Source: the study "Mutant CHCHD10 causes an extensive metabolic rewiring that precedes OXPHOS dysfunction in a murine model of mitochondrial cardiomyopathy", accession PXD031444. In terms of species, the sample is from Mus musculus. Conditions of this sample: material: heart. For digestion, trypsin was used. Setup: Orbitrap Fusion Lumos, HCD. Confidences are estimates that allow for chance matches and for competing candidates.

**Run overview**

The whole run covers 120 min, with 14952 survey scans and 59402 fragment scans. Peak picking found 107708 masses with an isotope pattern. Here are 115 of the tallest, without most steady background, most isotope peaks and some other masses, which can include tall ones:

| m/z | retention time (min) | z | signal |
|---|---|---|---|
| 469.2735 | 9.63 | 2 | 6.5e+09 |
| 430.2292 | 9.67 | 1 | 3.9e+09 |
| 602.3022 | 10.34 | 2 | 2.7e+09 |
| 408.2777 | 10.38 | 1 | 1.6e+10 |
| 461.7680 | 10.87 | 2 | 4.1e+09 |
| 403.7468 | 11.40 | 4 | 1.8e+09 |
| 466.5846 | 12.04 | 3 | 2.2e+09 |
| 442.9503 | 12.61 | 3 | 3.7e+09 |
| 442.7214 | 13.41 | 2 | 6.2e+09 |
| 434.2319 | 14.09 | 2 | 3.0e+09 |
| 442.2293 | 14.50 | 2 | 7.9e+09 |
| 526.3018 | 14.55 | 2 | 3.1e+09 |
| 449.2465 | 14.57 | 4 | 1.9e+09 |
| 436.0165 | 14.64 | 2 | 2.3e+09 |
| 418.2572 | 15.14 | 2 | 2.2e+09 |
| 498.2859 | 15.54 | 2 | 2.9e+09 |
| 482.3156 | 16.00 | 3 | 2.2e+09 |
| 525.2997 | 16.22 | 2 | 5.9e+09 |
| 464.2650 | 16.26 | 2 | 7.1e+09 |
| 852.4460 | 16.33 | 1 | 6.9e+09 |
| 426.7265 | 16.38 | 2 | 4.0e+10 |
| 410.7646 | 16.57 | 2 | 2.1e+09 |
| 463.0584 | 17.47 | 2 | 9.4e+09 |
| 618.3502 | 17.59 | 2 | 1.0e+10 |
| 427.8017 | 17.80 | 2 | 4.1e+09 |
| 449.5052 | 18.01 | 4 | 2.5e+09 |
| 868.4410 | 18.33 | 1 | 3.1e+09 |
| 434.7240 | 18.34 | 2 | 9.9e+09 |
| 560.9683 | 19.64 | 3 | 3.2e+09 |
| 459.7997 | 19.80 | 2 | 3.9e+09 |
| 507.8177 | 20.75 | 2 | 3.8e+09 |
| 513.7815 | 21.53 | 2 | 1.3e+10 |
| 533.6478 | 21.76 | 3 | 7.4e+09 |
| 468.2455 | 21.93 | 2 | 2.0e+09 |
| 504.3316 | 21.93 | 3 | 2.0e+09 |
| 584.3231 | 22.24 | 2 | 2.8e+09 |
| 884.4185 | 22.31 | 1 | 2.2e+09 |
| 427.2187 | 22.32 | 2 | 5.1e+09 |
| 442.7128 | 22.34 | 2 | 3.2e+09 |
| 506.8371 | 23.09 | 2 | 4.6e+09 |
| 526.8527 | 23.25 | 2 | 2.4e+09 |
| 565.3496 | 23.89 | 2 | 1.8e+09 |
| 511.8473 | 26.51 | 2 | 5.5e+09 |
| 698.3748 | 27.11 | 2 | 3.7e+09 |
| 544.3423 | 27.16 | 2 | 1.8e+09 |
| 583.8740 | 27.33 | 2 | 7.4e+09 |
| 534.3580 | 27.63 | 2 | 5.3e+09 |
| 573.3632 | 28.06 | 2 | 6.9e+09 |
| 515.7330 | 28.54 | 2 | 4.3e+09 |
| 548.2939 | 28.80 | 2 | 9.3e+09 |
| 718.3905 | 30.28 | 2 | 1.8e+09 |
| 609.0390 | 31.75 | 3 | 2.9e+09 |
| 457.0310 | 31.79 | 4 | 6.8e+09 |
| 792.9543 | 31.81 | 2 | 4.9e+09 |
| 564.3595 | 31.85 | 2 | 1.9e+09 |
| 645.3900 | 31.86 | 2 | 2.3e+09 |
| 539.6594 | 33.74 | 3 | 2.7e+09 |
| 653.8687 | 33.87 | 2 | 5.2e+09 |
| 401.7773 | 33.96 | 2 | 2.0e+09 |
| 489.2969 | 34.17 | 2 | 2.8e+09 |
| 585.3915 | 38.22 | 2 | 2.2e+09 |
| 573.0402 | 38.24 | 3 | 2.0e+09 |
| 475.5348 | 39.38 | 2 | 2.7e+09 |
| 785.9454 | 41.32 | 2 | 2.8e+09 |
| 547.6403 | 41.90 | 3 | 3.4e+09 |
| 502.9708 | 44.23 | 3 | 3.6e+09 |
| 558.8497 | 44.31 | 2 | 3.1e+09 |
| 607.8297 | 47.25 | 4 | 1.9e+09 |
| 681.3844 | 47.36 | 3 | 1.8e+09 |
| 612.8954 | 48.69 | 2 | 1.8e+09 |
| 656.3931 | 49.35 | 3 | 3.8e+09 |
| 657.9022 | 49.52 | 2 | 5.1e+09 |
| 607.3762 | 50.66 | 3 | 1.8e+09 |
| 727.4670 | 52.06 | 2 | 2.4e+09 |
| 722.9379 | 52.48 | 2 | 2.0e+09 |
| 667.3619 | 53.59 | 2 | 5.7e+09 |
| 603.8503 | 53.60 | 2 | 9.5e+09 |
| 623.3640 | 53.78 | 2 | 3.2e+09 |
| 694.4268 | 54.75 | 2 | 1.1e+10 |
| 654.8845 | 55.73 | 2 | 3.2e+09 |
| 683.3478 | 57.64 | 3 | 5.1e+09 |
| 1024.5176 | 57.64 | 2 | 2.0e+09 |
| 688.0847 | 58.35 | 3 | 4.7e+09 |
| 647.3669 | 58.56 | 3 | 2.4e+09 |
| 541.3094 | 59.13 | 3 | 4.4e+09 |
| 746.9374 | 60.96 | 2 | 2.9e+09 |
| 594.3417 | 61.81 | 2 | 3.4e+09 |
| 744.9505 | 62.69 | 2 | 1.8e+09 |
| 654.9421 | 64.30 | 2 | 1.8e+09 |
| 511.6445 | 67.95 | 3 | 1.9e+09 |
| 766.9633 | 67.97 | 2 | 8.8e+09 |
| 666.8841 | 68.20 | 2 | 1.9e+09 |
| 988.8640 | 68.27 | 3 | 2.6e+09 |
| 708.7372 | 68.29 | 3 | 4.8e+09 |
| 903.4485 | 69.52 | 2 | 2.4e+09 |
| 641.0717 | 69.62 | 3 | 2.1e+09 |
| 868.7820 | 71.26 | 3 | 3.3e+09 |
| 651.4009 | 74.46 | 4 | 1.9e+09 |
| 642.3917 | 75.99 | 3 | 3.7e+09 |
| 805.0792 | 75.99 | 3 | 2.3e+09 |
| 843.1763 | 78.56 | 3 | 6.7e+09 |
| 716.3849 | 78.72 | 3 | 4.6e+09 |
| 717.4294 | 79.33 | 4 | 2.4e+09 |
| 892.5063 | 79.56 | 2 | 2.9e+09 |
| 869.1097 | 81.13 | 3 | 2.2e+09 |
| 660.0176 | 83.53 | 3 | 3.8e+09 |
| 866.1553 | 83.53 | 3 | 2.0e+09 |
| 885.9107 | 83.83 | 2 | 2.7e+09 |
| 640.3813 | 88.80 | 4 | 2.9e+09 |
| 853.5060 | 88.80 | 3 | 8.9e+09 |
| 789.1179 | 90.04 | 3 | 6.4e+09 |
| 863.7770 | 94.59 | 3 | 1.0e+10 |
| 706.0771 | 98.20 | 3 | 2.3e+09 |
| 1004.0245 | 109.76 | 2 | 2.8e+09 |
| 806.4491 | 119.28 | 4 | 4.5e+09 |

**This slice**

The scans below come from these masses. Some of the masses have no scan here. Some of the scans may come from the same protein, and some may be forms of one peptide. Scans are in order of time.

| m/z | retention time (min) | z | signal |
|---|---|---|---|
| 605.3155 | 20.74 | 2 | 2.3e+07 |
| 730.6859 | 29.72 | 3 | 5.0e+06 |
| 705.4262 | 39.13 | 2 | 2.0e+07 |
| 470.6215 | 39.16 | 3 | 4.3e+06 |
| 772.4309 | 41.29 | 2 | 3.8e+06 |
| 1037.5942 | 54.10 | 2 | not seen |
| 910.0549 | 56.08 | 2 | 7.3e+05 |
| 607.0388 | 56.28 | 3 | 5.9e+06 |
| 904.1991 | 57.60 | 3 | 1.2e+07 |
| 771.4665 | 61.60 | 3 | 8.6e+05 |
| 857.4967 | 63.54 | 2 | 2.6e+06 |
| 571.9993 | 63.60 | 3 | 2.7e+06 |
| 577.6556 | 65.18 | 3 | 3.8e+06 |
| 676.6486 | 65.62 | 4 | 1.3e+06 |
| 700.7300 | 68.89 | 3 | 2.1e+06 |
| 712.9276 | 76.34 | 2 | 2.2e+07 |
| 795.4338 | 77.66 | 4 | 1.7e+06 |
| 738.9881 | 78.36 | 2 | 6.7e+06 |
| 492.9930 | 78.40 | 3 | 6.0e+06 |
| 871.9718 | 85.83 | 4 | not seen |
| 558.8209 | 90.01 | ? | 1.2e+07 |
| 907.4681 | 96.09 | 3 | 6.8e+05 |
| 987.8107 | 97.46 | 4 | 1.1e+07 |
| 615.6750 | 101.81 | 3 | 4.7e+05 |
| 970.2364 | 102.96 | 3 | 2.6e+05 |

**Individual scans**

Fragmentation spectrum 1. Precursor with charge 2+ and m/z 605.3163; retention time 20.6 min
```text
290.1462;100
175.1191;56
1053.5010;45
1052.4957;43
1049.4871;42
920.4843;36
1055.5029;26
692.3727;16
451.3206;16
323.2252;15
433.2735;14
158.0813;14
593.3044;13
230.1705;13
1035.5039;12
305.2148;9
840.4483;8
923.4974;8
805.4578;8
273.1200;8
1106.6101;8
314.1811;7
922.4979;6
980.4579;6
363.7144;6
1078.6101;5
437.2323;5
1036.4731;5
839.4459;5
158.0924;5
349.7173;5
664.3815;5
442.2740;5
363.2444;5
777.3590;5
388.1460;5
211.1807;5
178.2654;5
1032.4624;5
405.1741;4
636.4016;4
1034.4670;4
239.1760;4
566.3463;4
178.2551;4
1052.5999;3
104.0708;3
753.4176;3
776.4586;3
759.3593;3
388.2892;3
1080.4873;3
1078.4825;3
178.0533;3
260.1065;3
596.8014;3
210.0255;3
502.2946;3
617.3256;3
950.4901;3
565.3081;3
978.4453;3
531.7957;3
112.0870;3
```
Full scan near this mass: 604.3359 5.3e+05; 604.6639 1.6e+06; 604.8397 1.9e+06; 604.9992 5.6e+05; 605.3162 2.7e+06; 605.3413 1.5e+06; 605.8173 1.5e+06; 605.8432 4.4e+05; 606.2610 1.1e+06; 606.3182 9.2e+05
Assignment: [+304.2071]-QC[+57.0215]VIDDR
Confidence: firm
From: Ras-related protein R-Ras2 (Rras2, P62071)
Ion assignments: 175.12 [y1], 290.15 [y2], 405.17 [y3], 617.33 [y5], 777.36 [y6], 433.27 [b1], 593.30 [b2], 692.37 [b3], 805.46 [b4], 920.48 [b5], 1035.50 [b6], 158.09 [y1-NH3], 273.12 [y2-NH3], 388.15 [y3-NH3], 565.31 [a2], 664.38 [a3], 596.80 [prec-NH3++], 260.11 [internal C[+57.0215]V], 112.09 [immonium R-NH3], 305.21 [tag ion]

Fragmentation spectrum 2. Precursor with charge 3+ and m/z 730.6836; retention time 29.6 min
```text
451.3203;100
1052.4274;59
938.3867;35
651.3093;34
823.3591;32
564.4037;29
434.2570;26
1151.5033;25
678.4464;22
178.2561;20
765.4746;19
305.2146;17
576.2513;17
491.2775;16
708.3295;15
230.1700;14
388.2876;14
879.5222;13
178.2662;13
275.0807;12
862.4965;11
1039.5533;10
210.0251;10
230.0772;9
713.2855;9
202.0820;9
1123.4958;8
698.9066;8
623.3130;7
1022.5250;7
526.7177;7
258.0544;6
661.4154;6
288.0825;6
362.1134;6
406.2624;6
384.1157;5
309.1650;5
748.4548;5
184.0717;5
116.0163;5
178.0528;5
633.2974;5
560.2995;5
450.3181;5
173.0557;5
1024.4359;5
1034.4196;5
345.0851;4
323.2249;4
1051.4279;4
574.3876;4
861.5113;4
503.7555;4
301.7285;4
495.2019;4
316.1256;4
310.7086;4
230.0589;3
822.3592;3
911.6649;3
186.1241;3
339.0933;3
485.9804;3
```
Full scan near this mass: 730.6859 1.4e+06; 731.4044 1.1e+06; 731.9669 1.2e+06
Assignment: [+304.2071]-EGC[+57.0215]GDDNVC[+57.0215]NSNLK[+304.2071]
Confidence: firm
From: Integrin alpha-6 (Itga6, Q61739)
Ion assignments: 451.32 [y1], 564.40 [y2], 678.45 [y3], 765.47 [y4], 879.52 [y5], 1039.55 [y6], 434.26 [b1], 491.28 [b2], 651.31 [b3], 708.33 [b4], 823.36 [b5], 938.39 [b6], 1052.43 [b7], 1151.50 [b8], 661.42 [y3-NH3], 748.45 [y4-NH3], 861.51 [y5-H2O], 862.50 [y5-NH3], 1022.53 [y6-NH3], 633.30 [b3-H2O], 1034.42 [b7-H2O], 406.26 [a1], 623.31 [a3], 1024.44 [a7], 1123.50 [a8], 173.06 [internal GD], 184.07 [internal NS-H2O], 202.08 [internal NS], 230.08 [internal DN], 275.08 [internal C[+57.0215]N], 288.08 [internal GDD], 316.13 [internal NSN], 362.11 [internal C[+57.0215]NS], 305.21 [tag ion]

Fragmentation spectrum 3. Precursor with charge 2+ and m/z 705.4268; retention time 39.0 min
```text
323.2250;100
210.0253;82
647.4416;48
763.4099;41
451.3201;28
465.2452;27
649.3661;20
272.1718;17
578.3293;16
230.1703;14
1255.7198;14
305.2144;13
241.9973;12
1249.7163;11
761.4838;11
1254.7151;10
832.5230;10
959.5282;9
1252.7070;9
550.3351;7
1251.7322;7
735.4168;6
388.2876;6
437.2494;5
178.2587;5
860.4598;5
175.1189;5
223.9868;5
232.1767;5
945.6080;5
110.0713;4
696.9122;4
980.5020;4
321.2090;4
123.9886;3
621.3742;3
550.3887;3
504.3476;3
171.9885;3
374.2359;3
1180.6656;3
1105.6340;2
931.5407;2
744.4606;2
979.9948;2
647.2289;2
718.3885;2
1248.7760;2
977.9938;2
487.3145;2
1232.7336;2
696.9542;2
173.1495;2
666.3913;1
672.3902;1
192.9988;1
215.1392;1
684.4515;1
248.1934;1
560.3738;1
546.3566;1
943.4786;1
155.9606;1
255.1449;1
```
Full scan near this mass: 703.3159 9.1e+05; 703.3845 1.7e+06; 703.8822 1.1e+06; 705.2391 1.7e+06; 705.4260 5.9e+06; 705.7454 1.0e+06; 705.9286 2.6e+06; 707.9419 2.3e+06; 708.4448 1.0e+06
Assignment: [+304.2071]-C[+57.0215]IANPVK[+304.2071]
Confidence: firm
From: Isoaspartyl peptidase/L-asparaginase (Asrgl1, Q8C0M9)
Ion assignments: 451.32 [y1], 550.39 [y2], 647.44 [y3], 761.48 [y4], 832.52 [y5], 945.61 [y6], 465.25 [b1], 578.33 [b2], 649.37 [b3], 763.41 [b4], 860.46 [b5], 959.53 [b6], 744.46 [y4-NH3], 437.25 [a1], 550.34 [a2], 621.37 [a3], 735.42 [a4], 931.54 [a6], 696.91 [prec-NH3++], 305.21 [tag ion]

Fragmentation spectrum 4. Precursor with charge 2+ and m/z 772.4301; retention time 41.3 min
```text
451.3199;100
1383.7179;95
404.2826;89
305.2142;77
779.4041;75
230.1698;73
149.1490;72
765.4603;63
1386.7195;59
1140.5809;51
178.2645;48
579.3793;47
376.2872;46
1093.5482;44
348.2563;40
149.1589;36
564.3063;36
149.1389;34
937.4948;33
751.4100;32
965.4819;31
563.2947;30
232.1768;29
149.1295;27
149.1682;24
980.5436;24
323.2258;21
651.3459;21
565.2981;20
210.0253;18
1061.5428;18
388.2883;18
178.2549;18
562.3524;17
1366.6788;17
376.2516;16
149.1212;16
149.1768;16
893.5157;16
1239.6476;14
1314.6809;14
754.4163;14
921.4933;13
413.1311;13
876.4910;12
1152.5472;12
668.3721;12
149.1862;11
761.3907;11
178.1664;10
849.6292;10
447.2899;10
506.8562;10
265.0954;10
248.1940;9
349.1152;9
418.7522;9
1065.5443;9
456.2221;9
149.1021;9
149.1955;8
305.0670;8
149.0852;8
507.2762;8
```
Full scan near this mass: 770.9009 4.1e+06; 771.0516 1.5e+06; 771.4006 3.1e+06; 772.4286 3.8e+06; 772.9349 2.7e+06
Assignment: [+304.2071]-VC[+57.0215]SQWQK[+304.2071]
Confidence: firm
From: Protein phosphatase 1F (Ppm1f, Q8CGA0)
Ion assignments: 451.32 [y1], 579.38 [y2], 765.46 [y3], 893.52 [y4], 980.54 [y5], 1140.58 [y6], 404.28 [b1], 651.35 [b3], 779.40 [b4], 965.48 [b5], 1093.55 [b6], 562.35 [y2-NH3], 876.49 [y4-NH3], 761.39 [b4-H2O], 376.29 [a1], 751.41 [a4], 937.49 [a5], 1065.54 [a6], 305.21 [tag ion]

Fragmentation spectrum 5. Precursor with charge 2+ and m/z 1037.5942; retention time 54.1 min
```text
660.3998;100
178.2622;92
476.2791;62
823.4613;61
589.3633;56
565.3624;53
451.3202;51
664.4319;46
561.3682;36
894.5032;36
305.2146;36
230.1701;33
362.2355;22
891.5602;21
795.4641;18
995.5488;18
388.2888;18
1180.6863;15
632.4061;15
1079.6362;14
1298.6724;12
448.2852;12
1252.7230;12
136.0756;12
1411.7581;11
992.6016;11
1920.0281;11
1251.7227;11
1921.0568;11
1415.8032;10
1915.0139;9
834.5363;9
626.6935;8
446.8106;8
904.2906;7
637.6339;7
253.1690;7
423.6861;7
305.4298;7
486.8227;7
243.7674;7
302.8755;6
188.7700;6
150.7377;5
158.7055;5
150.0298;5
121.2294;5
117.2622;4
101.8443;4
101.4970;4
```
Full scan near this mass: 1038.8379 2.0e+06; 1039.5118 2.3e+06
Assignment: [+304.2071]-GNLAYATSTGGIVNK[+304.2071]
Confidence: firm
From: Isoaspartyl peptidase/L-asparaginase (Asrgl1, Q8C0M9)
Ion assignments: 451.32 [y1], 565.36 [y2], 664.43 [y3], 834.54 [y5], 891.56 [y6], 992.60 [y7], 1079.64 [y8], 1180.69 [y9], 1251.72 [y10], 362.24 [b1], 476.28 [b2], 589.36 [b3], 660.40 [b4], 823.46 [b5], 894.50 [b6], 995.55 [b7], 448.29 [a2], 561.37 [a3], 632.41 [a4], 795.46 [a5], 136.08 [immonium Y], 305.21 [tag ion], 1252.72 [y10 M+1]

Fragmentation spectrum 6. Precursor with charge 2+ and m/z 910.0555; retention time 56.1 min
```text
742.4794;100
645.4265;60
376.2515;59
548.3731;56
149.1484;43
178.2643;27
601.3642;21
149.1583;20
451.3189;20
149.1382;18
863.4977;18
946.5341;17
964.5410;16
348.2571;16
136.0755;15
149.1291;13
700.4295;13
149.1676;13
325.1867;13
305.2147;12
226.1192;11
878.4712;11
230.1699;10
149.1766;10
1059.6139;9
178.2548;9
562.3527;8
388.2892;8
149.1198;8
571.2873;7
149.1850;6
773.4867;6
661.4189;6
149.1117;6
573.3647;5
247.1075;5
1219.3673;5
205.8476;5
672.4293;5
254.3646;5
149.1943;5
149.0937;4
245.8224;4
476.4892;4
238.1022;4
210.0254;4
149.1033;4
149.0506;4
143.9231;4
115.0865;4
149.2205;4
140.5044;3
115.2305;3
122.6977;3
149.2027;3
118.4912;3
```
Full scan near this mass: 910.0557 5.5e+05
Assignment: [+304.2071]-APQVYTIPPPK[+304.2071]
Confidence: firm
From: Ig gamma-1 chain C region, membrane-bound form (Ighg1, P01869)
Ion assignments: 451.32 [y1], 548.37 [y2], 645.43 [y3], 742.48 [y4], 376.25 [b1], 601.36 [b3], 700.43 [b4], 863.50 [b5], 964.54 [b6], 946.53 [b6-H2O], 1059.61 [b7-H2O], 348.26 [a1], 573.36 [a3], 226.12 [internal PQ], 325.19 [internal PQV], 136.08 [immonium Y], 305.21 [tag ion]

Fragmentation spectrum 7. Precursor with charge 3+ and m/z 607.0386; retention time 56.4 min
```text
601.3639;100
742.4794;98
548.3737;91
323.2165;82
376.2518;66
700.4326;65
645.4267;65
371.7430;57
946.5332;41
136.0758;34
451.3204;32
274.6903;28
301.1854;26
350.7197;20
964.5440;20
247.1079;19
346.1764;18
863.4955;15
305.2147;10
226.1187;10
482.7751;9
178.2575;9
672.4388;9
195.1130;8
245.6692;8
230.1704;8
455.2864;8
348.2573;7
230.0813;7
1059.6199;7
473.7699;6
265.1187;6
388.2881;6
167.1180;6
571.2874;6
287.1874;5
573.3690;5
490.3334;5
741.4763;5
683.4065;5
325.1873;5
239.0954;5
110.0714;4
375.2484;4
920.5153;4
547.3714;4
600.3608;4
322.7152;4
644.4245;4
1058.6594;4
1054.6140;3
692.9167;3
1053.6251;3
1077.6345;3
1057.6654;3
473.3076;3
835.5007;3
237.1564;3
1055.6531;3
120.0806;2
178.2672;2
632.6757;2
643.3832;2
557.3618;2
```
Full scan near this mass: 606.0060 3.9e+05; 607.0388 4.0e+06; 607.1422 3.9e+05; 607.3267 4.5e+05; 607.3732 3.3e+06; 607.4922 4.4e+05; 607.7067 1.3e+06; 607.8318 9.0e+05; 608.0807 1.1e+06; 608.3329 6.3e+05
The same neutral mass as scan 6, at another charge and at about the same time. Recurring here: scan 6's b3, b4, b5, b6, y1, y2, y3 and y4.
Assignment: [+304.2071]-APQVYTIPPPK[+304.2071]
Confidence: firm
From: Ig gamma-1 chain C region, membrane-bound form (Ighg1, P01869)
Ion assignments: 451.32 [y1], 548.37 [y2], 274.69 [y2++], 645.43 [y3], 323.22 [y3++], 742.48 [y4], 371.74 [y4++], 376.25 [b1], 473.31 [b2], 601.36 [b3], 700.43 [b4], 863.50 [b5], 964.54 [b6], 1077.63 [b7], 683.41 [b4-NH3], 946.53 [b6-H2O], 1059.62 [b7-H2O], 348.26 [a1], 573.37 [a3], 672.44 [a4], 835.50 [a5], 167.12 [internal PP-CO], 195.11 [internal PP], 226.12 [internal PQ], 247.11 [internal YT-H2O], 265.12 [internal YT], 325.19 [internal PQV], 136.08 [immonium Y], 305.21 [tag ion]

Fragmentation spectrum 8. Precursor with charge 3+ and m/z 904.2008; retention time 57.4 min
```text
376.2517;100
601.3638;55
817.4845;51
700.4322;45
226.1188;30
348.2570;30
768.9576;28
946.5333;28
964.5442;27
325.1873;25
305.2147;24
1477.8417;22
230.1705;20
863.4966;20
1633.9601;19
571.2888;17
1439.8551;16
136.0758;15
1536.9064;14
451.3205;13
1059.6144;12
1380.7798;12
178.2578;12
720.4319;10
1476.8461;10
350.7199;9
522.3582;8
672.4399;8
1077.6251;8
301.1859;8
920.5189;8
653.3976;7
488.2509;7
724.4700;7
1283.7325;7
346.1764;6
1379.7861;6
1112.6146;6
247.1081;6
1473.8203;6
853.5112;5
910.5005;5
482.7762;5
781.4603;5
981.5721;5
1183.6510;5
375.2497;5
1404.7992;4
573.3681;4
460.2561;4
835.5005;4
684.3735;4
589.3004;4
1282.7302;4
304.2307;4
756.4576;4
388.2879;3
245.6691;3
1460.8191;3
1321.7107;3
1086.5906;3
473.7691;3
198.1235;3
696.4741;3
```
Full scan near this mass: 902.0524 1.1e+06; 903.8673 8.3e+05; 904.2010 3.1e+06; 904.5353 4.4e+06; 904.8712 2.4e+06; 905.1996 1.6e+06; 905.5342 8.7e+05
Relative to scan 6, this peptide measures about 891.48 Da heavier. Shared peaks include scan 6's b1, b3, b4, b5, b6 and y1. Moved by the same mass: scan 6's y2 to 1439.86 (y7 here), y3 to 1536.91 (y8 here), y4 to 1633.96 (y9 here).
Assignment: [+304.2071]-APQVYTIPPPK[+304.2071]EQMAK[+304.2071]
Confidence: firm
From: Ig gamma-1 chain C region, membrane-bound form (Ighg1, P01869)
Ion assignments: 451.32 [y1], 522.36 [y2], 653.40 [y3], 781.46 [y4], 910.50 [y5], 1439.86 [y7], 720.43 [y7++], 1536.91 [y8], 768.96 [y8++], 1633.96 [y9], 817.48 [y9++], 376.25 [b1], 601.36 [b3], 700.43 [b4], 863.50 [b5], 964.54 [b6], 1077.63 [b7], 946.53 [b6-H2O], 1059.61 [b7-H2O], 348.26 [a1], 573.37 [a3], 672.44 [a4], 835.50 [a5], 198.12 [internal PQ-CO], 226.12 [internal PQ], 325.19 [internal PQV], 488.25 [internal PQVY], 589.30 [internal PQVYT], 724.47 [internal PPPK[+304.2071]], 756.46 [internal PPK[+304.2071]E], 853.51 [internal PPPK[+304.2071]E], 981.57 [internal PPPK[+304.2071]EQ], 136.08 [immonium Y], 305.21 [tag ion]

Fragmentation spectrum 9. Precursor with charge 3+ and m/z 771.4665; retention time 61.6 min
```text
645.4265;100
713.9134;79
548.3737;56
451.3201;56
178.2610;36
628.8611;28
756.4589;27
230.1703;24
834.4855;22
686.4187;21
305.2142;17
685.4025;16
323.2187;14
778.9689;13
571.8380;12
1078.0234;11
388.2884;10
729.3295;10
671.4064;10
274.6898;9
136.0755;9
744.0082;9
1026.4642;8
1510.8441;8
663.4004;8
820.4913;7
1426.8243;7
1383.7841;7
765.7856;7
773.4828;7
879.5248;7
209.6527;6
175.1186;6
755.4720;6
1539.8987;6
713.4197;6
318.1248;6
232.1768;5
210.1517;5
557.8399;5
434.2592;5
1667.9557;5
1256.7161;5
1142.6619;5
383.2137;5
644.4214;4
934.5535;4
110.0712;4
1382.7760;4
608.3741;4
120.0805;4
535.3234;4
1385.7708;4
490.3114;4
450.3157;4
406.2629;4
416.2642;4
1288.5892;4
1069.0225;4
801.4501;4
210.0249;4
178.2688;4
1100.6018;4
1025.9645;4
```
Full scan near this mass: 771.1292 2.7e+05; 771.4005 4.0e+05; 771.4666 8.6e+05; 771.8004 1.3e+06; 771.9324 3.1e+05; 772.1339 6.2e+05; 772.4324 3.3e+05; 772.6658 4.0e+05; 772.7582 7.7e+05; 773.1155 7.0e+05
Assignment: [+304.2071]-EK[+304.2071]FENLGIQPPK[+304.2071]
Confidence: firm
From: 26S proteasome regulatory subunit 6A (Psmc3, O88685)
Ion assignments: 451.32 [y1], 548.37 [y2], 274.69 [y2++], 645.43 [y3], 323.22 [y3++], 773.48 [y4], 434.26 [b1], 1142.66 [b4], 571.84 [b4++], 1256.72 [b5], 628.86 [b5++], 685.40 [b6++], 1426.82 [b7], 713.91 [b7++], 1539.90 [b8], 1667.96 [b9], 834.49 [b9++], 755.47 [y4-H2O], 756.46 [y4-NH3], 406.26 [a1], 765.79 [prec-NH3+++], 120.08 [immonium F], 305.21 [tag ion]

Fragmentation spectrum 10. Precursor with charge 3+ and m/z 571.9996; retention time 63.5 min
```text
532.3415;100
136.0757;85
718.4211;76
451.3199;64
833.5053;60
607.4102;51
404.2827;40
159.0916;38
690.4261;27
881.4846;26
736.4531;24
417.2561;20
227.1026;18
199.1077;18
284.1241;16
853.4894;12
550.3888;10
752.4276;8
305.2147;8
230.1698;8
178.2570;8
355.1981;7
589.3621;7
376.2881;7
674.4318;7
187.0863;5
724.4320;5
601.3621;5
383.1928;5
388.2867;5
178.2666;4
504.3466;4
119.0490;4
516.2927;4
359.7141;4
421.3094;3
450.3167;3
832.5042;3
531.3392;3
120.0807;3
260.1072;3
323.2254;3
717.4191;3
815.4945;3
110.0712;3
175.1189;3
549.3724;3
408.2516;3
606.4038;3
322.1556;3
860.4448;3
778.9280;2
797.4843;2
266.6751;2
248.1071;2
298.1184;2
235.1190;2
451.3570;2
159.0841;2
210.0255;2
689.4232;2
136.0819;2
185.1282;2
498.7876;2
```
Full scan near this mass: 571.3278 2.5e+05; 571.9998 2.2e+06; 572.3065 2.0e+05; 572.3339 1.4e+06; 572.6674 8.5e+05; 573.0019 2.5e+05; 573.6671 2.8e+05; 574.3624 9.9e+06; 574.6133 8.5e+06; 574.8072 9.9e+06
Assignment: [+304.2071]-VQWYPEGVK[+304.2071]
Confidence: firm
From: (E3-independent) E2 ubiquitin-conjugating enzyme UBE2O (Ube2o, Q6ZPJ3)
Ion assignments: 451.32 [y1], 550.39 [y2], 607.41 [y3], 736.45 [y4], 833.51 [y5], 417.26 [y5++], 498.79 [y6++], 404.28 [b1], 532.34 [b2], 718.42 [b3], 881.48 [b4], 815.49 [y5-H2O], 408.25 [y5-H2O++], 376.29 [a1], 504.35 [a2], 690.43 [a3], 853.49 [a4], 199.11 [internal PE-CO], 227.10 [internal PE], 284.12 [internal PEG], 383.19 [internal PEGV], 136.08 [immonium Y], 159.09 [immonium W], 305.21 [tag ion]

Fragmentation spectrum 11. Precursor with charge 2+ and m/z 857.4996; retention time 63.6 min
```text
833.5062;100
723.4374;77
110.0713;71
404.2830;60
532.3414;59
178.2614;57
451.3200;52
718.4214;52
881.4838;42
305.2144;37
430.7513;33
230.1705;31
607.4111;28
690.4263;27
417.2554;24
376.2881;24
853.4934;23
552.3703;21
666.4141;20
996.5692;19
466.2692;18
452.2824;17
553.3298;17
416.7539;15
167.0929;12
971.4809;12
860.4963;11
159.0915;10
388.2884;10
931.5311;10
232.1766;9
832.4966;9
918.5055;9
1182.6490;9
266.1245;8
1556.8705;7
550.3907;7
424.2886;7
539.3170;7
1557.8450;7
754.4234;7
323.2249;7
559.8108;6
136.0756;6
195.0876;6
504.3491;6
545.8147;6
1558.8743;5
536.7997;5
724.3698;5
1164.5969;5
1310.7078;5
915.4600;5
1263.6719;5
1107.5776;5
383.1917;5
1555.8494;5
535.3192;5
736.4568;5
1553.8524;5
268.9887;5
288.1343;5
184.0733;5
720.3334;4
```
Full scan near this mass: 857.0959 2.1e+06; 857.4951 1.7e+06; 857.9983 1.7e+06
Same neutral mass as scan 10, at another charge and at about the same time. The peaks in common include that scan's b3, b4, y1, y2, y3, y4, y5 and y5++.
Assignment: [+304.2071]-VQWYPEGVK[+304.2071]
Confidence: firm
From: (E3-independent) E2 ubiquitin-conjugating enzyme UBE2O (Ube2o, Q6ZPJ3)
Ion assignments: 451.32 [y1], 550.39 [y2], 607.41 [y3], 736.46 [y4], 833.51 [y5], 417.26 [y5++], 996.57 [y6], 1182.65 [y7], 1310.71 [y8], 404.28 [b1], 532.34 [b2], 718.42 [b3], 881.48 [b4], 1107.58 [b6], 1164.60 [b7], 1263.67 [b8], 376.29 [a1], 504.35 [a2], 690.43 [a3], 853.49 [a4], 383.19 [internal PEGV], 136.08 [immonium Y], 159.09 [immonium W], 305.21 [tag ion]
Further peaks fit a co-eluting peptide: [+304.2071]-FTIGHAWTTDYGC[+57.0215]SDTK[+304.2071] (3+), giving 552.37 [y2], 553.33 [b2], 666.41 [b3], 723.44 [b4], 754.42 [y4], 860.50 [b5], 931.53 [b6], 971.48 [y6]

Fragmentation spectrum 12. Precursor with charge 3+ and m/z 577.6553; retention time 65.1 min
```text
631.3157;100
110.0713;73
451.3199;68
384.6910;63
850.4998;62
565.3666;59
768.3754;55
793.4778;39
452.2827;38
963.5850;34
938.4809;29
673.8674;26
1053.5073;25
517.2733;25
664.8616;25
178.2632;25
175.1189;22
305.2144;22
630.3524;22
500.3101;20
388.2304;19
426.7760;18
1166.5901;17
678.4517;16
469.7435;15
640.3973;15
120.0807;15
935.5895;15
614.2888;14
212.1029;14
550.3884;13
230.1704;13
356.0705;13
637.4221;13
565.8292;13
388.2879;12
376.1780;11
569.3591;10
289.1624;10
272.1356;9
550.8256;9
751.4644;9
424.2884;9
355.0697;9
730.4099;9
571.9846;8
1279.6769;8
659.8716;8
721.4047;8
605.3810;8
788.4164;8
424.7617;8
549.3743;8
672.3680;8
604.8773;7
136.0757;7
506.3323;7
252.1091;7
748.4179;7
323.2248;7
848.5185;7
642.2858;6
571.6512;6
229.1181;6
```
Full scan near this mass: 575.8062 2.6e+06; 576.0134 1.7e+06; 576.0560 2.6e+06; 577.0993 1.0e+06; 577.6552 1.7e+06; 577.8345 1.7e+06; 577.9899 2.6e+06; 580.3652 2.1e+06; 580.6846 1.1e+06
Assignment: [+304.2071]-FLLDGLHNEVNR
Confidence: firm
From: Ubiquitin carboxyl-terminal hydrolase 2 (Usp2, O88623)
Ion assignments: 175.12 [y1], 289.16 [y2], 388.23 [y3], 517.27 [y4], 631.32 [y5], 768.38 [y6], 384.69 [y6++], 938.48 [y8], 469.74 [y8++], 1053.51 [y9], 1166.59 [y10], 1279.68 [y11], 452.28 [b1], 565.37 [b2], 678.45 [b3], 793.48 [b4], 850.50 [b5], 963.59 [b6], 550.83 [b7++], 672.37 [b9++], 272.14 [y2-NH3], 614.29 [y5-NH3], 376.18 [y6-NH3++], 424.29 [a1], 935.59 [a6], 571.65 [prec-H2O+++], 571.98 [prec-NH3+++], 229.12 [internal LD], 252.11 [internal HN], 110.07 [immonium H], 120.08 [immonium F], 305.21 [tag ion]

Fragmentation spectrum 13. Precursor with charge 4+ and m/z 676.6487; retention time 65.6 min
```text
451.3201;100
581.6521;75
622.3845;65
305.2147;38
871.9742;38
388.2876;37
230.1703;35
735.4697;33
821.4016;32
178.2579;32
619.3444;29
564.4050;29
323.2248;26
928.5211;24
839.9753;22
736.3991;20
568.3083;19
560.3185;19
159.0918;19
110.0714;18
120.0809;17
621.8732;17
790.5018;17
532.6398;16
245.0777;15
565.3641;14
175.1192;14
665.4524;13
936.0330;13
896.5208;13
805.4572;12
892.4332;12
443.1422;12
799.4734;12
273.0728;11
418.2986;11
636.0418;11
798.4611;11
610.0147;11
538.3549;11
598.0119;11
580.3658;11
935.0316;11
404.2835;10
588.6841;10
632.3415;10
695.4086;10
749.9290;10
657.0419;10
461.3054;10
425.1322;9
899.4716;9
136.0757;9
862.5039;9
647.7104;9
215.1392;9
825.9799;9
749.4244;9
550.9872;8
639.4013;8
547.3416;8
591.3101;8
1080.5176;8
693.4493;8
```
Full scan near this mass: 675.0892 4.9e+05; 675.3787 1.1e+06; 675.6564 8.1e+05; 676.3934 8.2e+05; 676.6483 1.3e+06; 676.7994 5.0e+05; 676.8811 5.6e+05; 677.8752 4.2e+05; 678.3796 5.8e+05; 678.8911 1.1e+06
Assignment: [+304.2071]-VK[+304.2071]DRDEFPM[+15.9949]ILIGNK[+304.2071]
Confidence: good
From: Ras-related protein R-Ras2 (Rras2, P62071)
Ion assignments: 451.32 [y1], 565.36 [y2], 622.38 [y3], 735.47 [y4], 404.28 [b1], 749.93 [b7++], 798.46 [b8++], 532.64 [b8+++], 871.97 [b9++], 581.65 [b9+++], 928.52 [b10++], 619.34 [b10+++], 657.04 [b11+++], 120.08 [immonium F], 305.21 [tag ion]

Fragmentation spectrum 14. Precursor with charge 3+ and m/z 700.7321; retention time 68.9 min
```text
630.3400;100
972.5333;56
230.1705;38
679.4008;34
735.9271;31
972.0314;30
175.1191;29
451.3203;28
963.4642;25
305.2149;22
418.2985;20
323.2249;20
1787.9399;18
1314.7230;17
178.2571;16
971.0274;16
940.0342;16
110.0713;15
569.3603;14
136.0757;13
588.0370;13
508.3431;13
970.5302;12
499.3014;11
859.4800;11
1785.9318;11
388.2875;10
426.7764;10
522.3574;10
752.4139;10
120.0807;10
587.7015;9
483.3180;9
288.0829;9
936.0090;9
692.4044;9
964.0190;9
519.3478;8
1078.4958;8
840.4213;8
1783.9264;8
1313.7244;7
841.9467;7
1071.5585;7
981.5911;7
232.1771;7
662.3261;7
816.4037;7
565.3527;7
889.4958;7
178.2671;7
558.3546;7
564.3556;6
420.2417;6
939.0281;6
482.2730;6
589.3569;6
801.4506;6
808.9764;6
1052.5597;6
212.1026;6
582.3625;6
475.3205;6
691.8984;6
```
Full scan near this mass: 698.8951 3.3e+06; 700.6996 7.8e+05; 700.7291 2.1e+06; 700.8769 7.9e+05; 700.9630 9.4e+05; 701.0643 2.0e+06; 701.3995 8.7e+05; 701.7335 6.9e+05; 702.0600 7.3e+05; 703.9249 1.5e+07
Assignment: [+304.2071]-LTAK[+304.2071]DFADMPNLR
Confidence: firm
From: Mimecan (Ogn, Q62000)
Ion assignments: 175.12 [y1], 499.30 [y4], 630.34 [y5], 816.40 [y7], 963.46 [y8], 1078.50 [y9], 841.95 [y12++], 418.30 [b1], 519.35 [b2], 569.36 [b5++], 735.93 [b8++], 801.45 [b9++], 482.27 [y4-NH3], 120.08 [immonium F], 305.21 [tag ion]

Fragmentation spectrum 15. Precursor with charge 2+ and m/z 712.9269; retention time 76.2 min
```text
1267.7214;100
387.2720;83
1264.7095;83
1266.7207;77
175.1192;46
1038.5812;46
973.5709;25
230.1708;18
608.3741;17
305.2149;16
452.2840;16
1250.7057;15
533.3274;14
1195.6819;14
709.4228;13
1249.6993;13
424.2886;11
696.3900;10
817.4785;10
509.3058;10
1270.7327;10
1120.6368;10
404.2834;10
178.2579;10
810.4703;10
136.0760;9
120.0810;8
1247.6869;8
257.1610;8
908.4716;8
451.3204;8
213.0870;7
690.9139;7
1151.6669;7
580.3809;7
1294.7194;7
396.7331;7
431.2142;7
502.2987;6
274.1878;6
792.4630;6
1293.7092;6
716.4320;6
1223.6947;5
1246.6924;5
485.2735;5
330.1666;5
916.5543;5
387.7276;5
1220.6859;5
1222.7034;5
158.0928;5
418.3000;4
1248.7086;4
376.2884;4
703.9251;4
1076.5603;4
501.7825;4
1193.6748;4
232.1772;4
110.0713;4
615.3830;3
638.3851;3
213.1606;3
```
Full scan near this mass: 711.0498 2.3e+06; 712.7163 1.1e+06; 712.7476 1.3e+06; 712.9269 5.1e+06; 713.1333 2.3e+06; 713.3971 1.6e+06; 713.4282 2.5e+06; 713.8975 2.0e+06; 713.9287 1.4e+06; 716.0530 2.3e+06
Assignment: [+304.2071]-FRTTIDVIR
Confidence: tentative
Other candidates: [+304.2071]-FRTTDIVIR, speculative
These differ by one swap of neighbours.
Ion assignments, assuming the first: 175.12 [y1], 387.27 [y3], 502.30 [y4], 615.38 [y5], 716.43 [y6], 817.48 [y7], 973.57 [y8], 452.28 [b1], 810.47 [b4], 1038.58 [b6], 158.09 [y1-NH3], 485.27 [y4-NH3], 792.46 [b4-H2O], 396.73 [b4-H2O++], 1120.64 [b7-NH3], 424.29 [a1], 703.93 [prec-H2O++], 330.17 [internal TID], 431.21 [internal TTID], 120.08 [immonium F], 305.21 [tag ion]

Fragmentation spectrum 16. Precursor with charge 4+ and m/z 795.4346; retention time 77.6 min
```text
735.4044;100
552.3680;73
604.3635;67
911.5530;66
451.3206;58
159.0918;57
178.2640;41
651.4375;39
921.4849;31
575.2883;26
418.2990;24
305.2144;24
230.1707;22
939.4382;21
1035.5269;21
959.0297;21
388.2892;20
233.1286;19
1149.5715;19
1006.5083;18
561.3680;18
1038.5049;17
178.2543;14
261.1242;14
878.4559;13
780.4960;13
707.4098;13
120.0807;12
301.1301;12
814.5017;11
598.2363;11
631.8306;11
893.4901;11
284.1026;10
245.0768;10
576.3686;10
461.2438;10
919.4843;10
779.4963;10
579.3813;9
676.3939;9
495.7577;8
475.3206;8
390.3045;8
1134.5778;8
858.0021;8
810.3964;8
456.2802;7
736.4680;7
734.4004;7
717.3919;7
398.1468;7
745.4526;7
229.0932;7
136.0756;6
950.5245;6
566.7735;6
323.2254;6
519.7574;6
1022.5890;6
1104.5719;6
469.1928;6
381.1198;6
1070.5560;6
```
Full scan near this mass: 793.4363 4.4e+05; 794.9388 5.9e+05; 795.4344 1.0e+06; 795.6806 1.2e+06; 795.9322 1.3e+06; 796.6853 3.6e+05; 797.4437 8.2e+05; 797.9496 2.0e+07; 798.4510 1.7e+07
Assignment: [+304.2071]-LGEMWNNLSDNEK[+304.2071]QPYVTK[+304.2071]
Confidence: firm
From: High mobility group protein B3 (Hmgb3, O54879)
Ion assignments: 451.32 [y1], 552.37 [y2], 651.44 [y3], 814.50 [y4], 911.55 [y5], 456.28 [y5++], 736.47 [y7++], 858.00 [y9++], 959.03 [y11++], 418.30 [b1], 475.32 [b2], 604.36 [b3], 735.40 [b4], 921.48 [b5], 1035.53 [b6], 1149.57 [b7], 1070.56 [b13++], 1134.58 [b14++], 1022.59 [y6-NH3], 950.52 [y11-NH3++], 717.39 [b4-H2O], 390.30 [a1], 576.37 [a3], 707.41 [a4], 893.49 [a5], 229.09 [internal NN], 233.13 [internal PY-CO], 261.12 [internal PY], 301.13 [internal WN], 461.24 [internal PYVT], 561.37 [internal K[+304.2071]Q], 676.39 [internal NEK[+304.2071]], 136.08 [immonium Y], 159.09 [immonium W], 305.21 [tag ion]

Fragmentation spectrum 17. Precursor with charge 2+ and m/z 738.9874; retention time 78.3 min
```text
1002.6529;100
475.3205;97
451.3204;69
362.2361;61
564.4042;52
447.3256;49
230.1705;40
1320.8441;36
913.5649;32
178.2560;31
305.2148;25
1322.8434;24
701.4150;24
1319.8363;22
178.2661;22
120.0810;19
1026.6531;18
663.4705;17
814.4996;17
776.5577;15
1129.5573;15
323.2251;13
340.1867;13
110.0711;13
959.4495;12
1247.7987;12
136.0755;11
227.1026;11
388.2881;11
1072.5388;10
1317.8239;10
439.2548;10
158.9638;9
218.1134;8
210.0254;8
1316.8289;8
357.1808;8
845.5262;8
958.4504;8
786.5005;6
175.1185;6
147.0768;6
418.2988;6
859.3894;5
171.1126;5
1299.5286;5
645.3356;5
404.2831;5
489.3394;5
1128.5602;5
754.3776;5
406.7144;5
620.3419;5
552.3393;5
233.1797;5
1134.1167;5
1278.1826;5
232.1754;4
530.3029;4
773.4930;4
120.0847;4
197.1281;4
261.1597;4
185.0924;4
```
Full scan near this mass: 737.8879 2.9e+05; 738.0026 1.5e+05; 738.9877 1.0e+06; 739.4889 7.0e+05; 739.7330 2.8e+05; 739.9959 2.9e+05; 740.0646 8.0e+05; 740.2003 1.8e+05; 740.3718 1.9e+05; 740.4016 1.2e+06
Assignment: [+304.2071]-GIPELVLK[+304.2071]
Confidence: firm
From: Integrin alpha-6 (Itga6, Q61739)
Ion assignments: 451.32 [y1], 564.40 [y2], 663.47 [y3], 776.56 [y4], 1002.65 [y6], 362.24 [b1], 475.32 [b2], 701.42 [b4], 814.50 [b5], 913.56 [b6], 1026.65 [b7], 447.33 [a2], 786.50 [a5], 227.10 [internal PE], 340.19 [internal IPE], 439.25 [internal PELV], 552.34 [internal PELVL], 305.21 [tag ion]

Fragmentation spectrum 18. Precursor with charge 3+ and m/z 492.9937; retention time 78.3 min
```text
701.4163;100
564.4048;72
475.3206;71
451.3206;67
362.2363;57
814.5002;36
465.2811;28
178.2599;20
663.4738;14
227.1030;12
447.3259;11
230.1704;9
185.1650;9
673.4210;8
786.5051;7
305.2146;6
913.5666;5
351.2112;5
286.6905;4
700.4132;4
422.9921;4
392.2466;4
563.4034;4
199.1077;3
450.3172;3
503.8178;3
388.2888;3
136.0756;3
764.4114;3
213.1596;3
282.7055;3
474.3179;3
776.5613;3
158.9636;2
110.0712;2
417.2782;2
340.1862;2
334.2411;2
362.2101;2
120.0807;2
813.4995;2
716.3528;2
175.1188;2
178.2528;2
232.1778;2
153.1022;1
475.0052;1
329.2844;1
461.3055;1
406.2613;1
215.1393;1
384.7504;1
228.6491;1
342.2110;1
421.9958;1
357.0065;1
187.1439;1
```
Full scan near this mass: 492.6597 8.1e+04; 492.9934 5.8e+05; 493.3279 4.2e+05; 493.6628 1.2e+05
The same neutral mass as scan 17, in a different charge state and at about the same time. Shared peaks include scan 17's b2, b4, b5, b6, y1, y2, y3 and y4.
Assignment: [+304.2071]-GIPELVLK[+304.2071]
Confidence: firm
From: Integrin alpha-6 (Itga6, Q61739)
Ion assignments: 451.32 [y1], 564.40 [y2], 282.71 [y2++], 663.47 [y3], 776.56 [y4], 362.24 [b1], 475.32 [b2], 701.42 [b4], 814.50 [b5], 913.57 [b6], 334.24 [a1], 447.33 [a2], 673.42 [a4], 786.51 [a5], 185.17 [internal LV-CO], 199.11 [internal PE-CO], 213.16 [internal LV], 227.10 [internal PE], 340.19 [internal IPE], 305.21 [tag ion]

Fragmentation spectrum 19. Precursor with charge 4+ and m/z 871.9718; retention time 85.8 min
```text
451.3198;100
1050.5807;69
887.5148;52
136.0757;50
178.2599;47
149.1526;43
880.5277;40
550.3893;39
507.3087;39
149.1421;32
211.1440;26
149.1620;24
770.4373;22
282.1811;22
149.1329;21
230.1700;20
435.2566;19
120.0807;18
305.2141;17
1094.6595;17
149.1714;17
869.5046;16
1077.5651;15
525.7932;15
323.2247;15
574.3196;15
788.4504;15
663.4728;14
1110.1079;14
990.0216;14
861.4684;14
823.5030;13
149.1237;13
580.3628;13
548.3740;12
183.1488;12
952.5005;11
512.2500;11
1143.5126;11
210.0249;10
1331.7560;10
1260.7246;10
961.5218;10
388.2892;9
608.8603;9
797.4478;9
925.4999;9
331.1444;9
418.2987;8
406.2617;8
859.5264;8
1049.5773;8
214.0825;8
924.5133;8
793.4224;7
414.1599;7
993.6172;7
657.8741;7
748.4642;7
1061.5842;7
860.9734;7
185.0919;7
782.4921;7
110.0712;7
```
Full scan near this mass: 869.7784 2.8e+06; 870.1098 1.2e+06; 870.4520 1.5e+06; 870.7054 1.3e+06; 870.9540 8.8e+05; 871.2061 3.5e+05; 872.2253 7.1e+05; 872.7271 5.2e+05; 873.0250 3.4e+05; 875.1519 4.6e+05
Assignment: [+304.2071]-TTPPSVYPLAPGSAAQTNSM[+15.9949]VTLGC[+57.0215]LVK[+304.2071]
Confidence: firm
From: Ig gamma-1 chain C region, membrane-bound form (Ighg1, P01869)
Ion assignments: 451.32 [y1], 550.39 [y2], 663.47 [y3], 823.50 [y4], 880.53 [y5], 993.62 [y6], 1094.66 [y7], 1077.57 [y18++], 406.26 [b1], 507.31 [b2], 788.45 [b5], 887.51 [b6], 1050.58 [b7], 1260.72 [b9], 1331.76 [b10], 770.44 [b5-H2O], 869.50 [b6-H2O], 859.53 [a6], 183.15 [internal PL-CO], 185.09 [internal PS], 211.14 [internal PL], 282.18 [internal PLA], 331.14 [internal LGC[+57.0215]], 512.25 [internal PGSAAQ], 136.08 [immonium Y], 305.21 [tag ion]

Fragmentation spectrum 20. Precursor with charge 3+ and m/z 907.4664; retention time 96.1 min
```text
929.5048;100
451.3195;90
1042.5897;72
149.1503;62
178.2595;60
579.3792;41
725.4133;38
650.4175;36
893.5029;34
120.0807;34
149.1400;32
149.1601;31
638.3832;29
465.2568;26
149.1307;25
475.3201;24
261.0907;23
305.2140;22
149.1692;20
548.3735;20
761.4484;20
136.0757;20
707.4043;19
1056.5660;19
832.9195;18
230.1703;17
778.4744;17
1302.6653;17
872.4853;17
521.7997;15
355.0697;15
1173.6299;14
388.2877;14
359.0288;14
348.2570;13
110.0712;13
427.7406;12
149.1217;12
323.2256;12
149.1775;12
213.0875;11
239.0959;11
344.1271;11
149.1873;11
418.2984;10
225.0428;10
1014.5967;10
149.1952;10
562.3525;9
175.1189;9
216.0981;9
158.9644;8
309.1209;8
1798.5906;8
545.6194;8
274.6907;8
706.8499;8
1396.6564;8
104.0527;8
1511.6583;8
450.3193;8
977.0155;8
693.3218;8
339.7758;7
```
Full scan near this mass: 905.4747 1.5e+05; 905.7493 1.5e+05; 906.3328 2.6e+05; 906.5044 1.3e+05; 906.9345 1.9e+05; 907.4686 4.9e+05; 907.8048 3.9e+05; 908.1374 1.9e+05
Assignment: [+304.2071]-GIYSFGLMETNFYDQAQK[+304.2071]
Confidence: firm
From: Tetratricopeptide repeat protein 38 (Ttc38, A3KMP2)
Ion assignments: 451.32 [y1], 579.38 [y2], 650.42 [y3], 778.47 [y4], 893.50 [y5], 1056.57 [y6], 475.32 [b2], 638.38 [b3], 725.41 [b4], 872.49 [b5], 929.50 [b6], 1042.59 [b7], 1173.63 [b8], 1302.67 [b9], 562.35 [y2-NH3], 761.45 [y4-NH3], 707.40 [b4-H2O], 1014.60 [a7], 216.10 [internal TN], 261.09 [internal ME], 104.05 [immonium M], 120.08 [immonium F], 136.08 [immonium Y], 305.21 [tag ion]

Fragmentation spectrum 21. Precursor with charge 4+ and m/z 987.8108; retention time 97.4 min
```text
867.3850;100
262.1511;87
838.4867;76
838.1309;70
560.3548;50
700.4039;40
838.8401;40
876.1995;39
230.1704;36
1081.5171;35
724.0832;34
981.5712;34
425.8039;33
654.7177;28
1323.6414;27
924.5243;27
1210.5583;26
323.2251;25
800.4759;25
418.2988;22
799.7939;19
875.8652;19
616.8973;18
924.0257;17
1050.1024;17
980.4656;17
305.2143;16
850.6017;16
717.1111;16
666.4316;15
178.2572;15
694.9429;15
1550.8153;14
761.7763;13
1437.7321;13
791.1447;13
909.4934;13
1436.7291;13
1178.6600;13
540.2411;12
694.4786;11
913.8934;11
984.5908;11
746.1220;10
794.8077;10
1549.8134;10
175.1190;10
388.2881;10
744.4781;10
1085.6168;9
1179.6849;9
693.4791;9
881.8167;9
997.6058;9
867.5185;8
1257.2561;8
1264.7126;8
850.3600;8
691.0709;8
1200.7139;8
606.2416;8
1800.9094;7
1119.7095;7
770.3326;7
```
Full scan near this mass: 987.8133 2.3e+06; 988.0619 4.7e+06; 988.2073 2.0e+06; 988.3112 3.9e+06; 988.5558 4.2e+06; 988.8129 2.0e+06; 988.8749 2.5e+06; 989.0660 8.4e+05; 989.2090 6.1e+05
Assignment: [+304.2071]-LK[+304.2071]PGDLVGVNK[+304.2071]DSYLILETLPTEYDSR
Confidence: firm
From: 26S proteasome regulatory subunit 6A (Psmc3, O88685)
Ion assignments: 175.12 [y1], 262.15 [y2], 540.24 [y4], 770.33 [y6], 867.39 [y7], 980.47 [y8], 1081.52 [y9], 1210.56 [y10], 1323.64 [y11], 1436.73 [y12], 1549.81 [y13], 418.30 [b1], 850.60 [b2], 425.80 [b2++], 1119.71 [b5], 560.35 [b5++], 616.90 [b6++], 666.43 [b7++], 694.94 [b8++], 744.48 [b9++], 717.11 [b12+++], 746.12 [b13+++], 800.48 [b14+++], 875.87 [b16+++], 850.36 [y7-NH3], 606.24 [internal PTEYD], 305.21 [tag ion], 876.20 [b16+++ M+1], 1437.73 [y12 M+1], 1550.82 [y13 M+1]

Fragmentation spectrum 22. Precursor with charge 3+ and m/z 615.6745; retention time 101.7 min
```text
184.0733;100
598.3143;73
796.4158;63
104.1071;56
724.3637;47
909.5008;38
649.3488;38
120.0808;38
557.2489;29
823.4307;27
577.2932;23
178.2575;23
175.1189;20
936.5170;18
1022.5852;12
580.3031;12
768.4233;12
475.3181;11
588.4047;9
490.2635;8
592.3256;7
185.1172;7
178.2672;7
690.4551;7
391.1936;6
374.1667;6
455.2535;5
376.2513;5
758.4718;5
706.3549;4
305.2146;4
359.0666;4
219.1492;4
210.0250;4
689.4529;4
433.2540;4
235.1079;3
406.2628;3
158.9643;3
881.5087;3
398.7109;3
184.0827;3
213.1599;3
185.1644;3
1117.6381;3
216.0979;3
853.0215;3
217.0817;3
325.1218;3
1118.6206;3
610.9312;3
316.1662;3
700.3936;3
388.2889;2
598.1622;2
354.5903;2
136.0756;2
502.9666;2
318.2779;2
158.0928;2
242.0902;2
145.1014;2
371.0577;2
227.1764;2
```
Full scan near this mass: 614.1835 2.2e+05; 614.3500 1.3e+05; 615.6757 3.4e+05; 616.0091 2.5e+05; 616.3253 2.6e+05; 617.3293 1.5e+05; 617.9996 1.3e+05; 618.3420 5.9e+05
Assignment: [+304.2071]-TGEGFLLVFSVTDR
Confidence: firm
From: Ras-related protein R-Ras2 (Rras2, P62071)
Ion assignments: 175.12 [y1], 391.19 [y3], 490.26 [y4], 577.29 [y5], 724.36 [y6], 823.43 [y7], 936.52 [y8], 406.26 [b1], 592.33 [b3], 649.35 [b4], 796.42 [b5], 909.50 [b6], 1022.59 [b7], 158.09 [y1-NH3], 374.17 [y3-NH3], 706.35 [y6-H2O], 768.42 [a5], 881.51 [a6], 185.16 [internal LV-CO], 213.16 [internal LV], 217.08 [internal TD], 227.18 [internal LL], 235.11 [internal FS], 120.08 [immonium F], 305.21 [tag ion]

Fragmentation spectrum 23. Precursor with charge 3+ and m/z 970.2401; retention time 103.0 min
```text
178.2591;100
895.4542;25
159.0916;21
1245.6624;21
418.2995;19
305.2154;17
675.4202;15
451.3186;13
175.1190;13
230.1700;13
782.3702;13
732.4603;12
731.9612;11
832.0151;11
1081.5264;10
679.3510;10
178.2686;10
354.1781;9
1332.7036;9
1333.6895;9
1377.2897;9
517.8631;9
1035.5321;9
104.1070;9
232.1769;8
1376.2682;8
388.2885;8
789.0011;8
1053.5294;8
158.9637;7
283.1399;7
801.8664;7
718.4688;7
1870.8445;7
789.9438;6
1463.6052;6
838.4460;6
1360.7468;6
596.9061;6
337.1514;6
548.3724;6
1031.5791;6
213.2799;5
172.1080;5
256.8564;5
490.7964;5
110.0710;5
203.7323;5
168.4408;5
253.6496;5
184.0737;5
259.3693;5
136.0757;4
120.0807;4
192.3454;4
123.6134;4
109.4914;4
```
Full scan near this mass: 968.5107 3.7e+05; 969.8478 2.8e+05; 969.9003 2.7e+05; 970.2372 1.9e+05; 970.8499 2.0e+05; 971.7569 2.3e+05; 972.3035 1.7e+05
Assignment: [+304.2071]-IIAK[+304.2071]GEELLSPLNLEQAAYAR picked at isotope +1
Confidence: good
From: Unconventional myosin-Ic (Myo1c, Q9WTI7)
Ion assignments: 175.12 [y1], 679.35 [y6], 1035.53 [y9], 1245.66 [y11], 1332.70 [y12], 418.30 [b1], 517.86 [b4++], 675.42 [b7++], 731.96 [b8++], 832.02 [b10++], 136.08 [immonium Y], 305.22 [tag ion], 732.46 [b8++ M+1]

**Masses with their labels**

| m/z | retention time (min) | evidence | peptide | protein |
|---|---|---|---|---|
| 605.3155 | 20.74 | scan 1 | [+304.2071]-QC[+57.0215]VIDDR | Rras2 |
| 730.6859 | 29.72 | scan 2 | [+304.2071]-EGC[+57.0215]GDDNVC[+57.0215]NSNLK[+304.2071] | Itga6 |
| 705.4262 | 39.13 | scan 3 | [+304.2071]-C[+57.0215]IANPVK[+304.2071] | Asrgl1 |
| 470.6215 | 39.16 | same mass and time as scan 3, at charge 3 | [+304.2071]-C[+57.0215]IANPVK[+304.2071] | Asrgl1 |
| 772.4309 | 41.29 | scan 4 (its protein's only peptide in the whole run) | [+304.2071]-VC[+57.0215]SQWQK[+304.2071] | Ppm1f (rests on one peptide) |
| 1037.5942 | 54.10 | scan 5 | [+304.2071]-GNLAYATSTGGIVNK[+304.2071] | Asrgl1 |
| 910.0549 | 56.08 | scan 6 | [+304.2071]-APQVYTIPPPK[+304.2071] | Ighg1 |
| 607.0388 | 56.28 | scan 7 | [+304.2071]-APQVYTIPPPK[+304.2071] | Ighg1 |
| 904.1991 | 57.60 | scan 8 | [+304.2071]-APQVYTIPPPK[+304.2071]EQMAK[+304.2071] | Ighg1 |
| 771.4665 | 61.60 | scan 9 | [+304.2071]-EK[+304.2071]FENLGIQPPK[+304.2071] | Psmc3 |
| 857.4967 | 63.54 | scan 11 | [+304.2071]-VQWYPEGVK[+304.2071] | Ube2o |
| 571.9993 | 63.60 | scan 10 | [+304.2071]-VQWYPEGVK[+304.2071] | Ube2o |
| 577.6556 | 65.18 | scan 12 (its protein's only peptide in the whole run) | [+304.2071]-FLLDGLHNEVNR | Usp2 (rests on one peptide) |
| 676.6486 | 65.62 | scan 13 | [+304.2071]-VK[+304.2071]DRDEFPM[+15.9949]ILIGNK[+304.2071] | Rras2 |
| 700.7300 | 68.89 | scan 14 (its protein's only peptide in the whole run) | [+304.2071]-LTAK[+304.2071]DFADMPNLR | Ogn (rests on one peptide) |
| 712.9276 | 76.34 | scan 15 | [+304.2071]-FRTTIDVIR (uncertain) | - |
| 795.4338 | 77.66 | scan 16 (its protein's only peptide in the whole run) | [+304.2071]-LGEMWNNLSDNEK[+304.2071]QPYVTK[+304.2071] | Hmgb3 (rests on one peptide) |
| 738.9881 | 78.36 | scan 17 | [+304.2071]-GIPELVLK[+304.2071] | Itga6 |
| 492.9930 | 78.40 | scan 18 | [+304.2071]-GIPELVLK[+304.2071] | Itga6 |
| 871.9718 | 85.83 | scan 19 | [+304.2071]-TTPPSVYPLAPGSAAQTNSM[+15.9949]VTLGC[+57.0215]LVK[+304.2071] | Ighg1 |
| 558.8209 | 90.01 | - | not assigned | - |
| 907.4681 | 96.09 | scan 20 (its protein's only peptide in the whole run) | [+304.2071]-GIYSFGLMETNFYDQAQK[+304.2071] | Ttc38 (rests on one peptide) |
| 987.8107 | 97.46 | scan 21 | [+304.2071]-LK[+304.2071]PGDLVGVNK[+304.2071]DSYLILETLPTEYDSR | Psmc3 |
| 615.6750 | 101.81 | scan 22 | [+304.2071]-TGEGFLLVFSVTDR | Rras2 |
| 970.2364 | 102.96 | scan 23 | [+304.2071]-IIAK[+304.2071]GEELLSPLNLEQAAYAR picked at isotope +1 | Myo1c |

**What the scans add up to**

- Scans 1, 13 and 22: 3 peptides of Ras-related protein R-Ras2 (Rras2, P62071). These scans cover residues 54-60, 85-98 and 114-128 of its 204 residues.
- Scans 2, 17 and 18: 2 peptides of Integrin alpha-6 (Itga6, Q61739). These scans cover residues 624-637 and 660-667 of its 1091 residues.
- Scans 3 and 5: 2 peptides of Isoaspartyl peptidase/L-asparaginase (Asrgl1, Q8C0M9). These scans cover residues 114-120 and 195-209 of its 326 residues.
- Scans 6, 7, 8 and 19: 3 peptides of Ig gamma-1 chain C region, membrane-bound form (Ighg1, P01869). These scans cover residues 3-30 and 222-237 of its 393 residues.
- Scans 9 and 21: 2 peptides of 26S proteasome regulatory subunit 6A (Psmc3, O88685). These scans cover residues 148-174 and 213-224 of its 442 residues.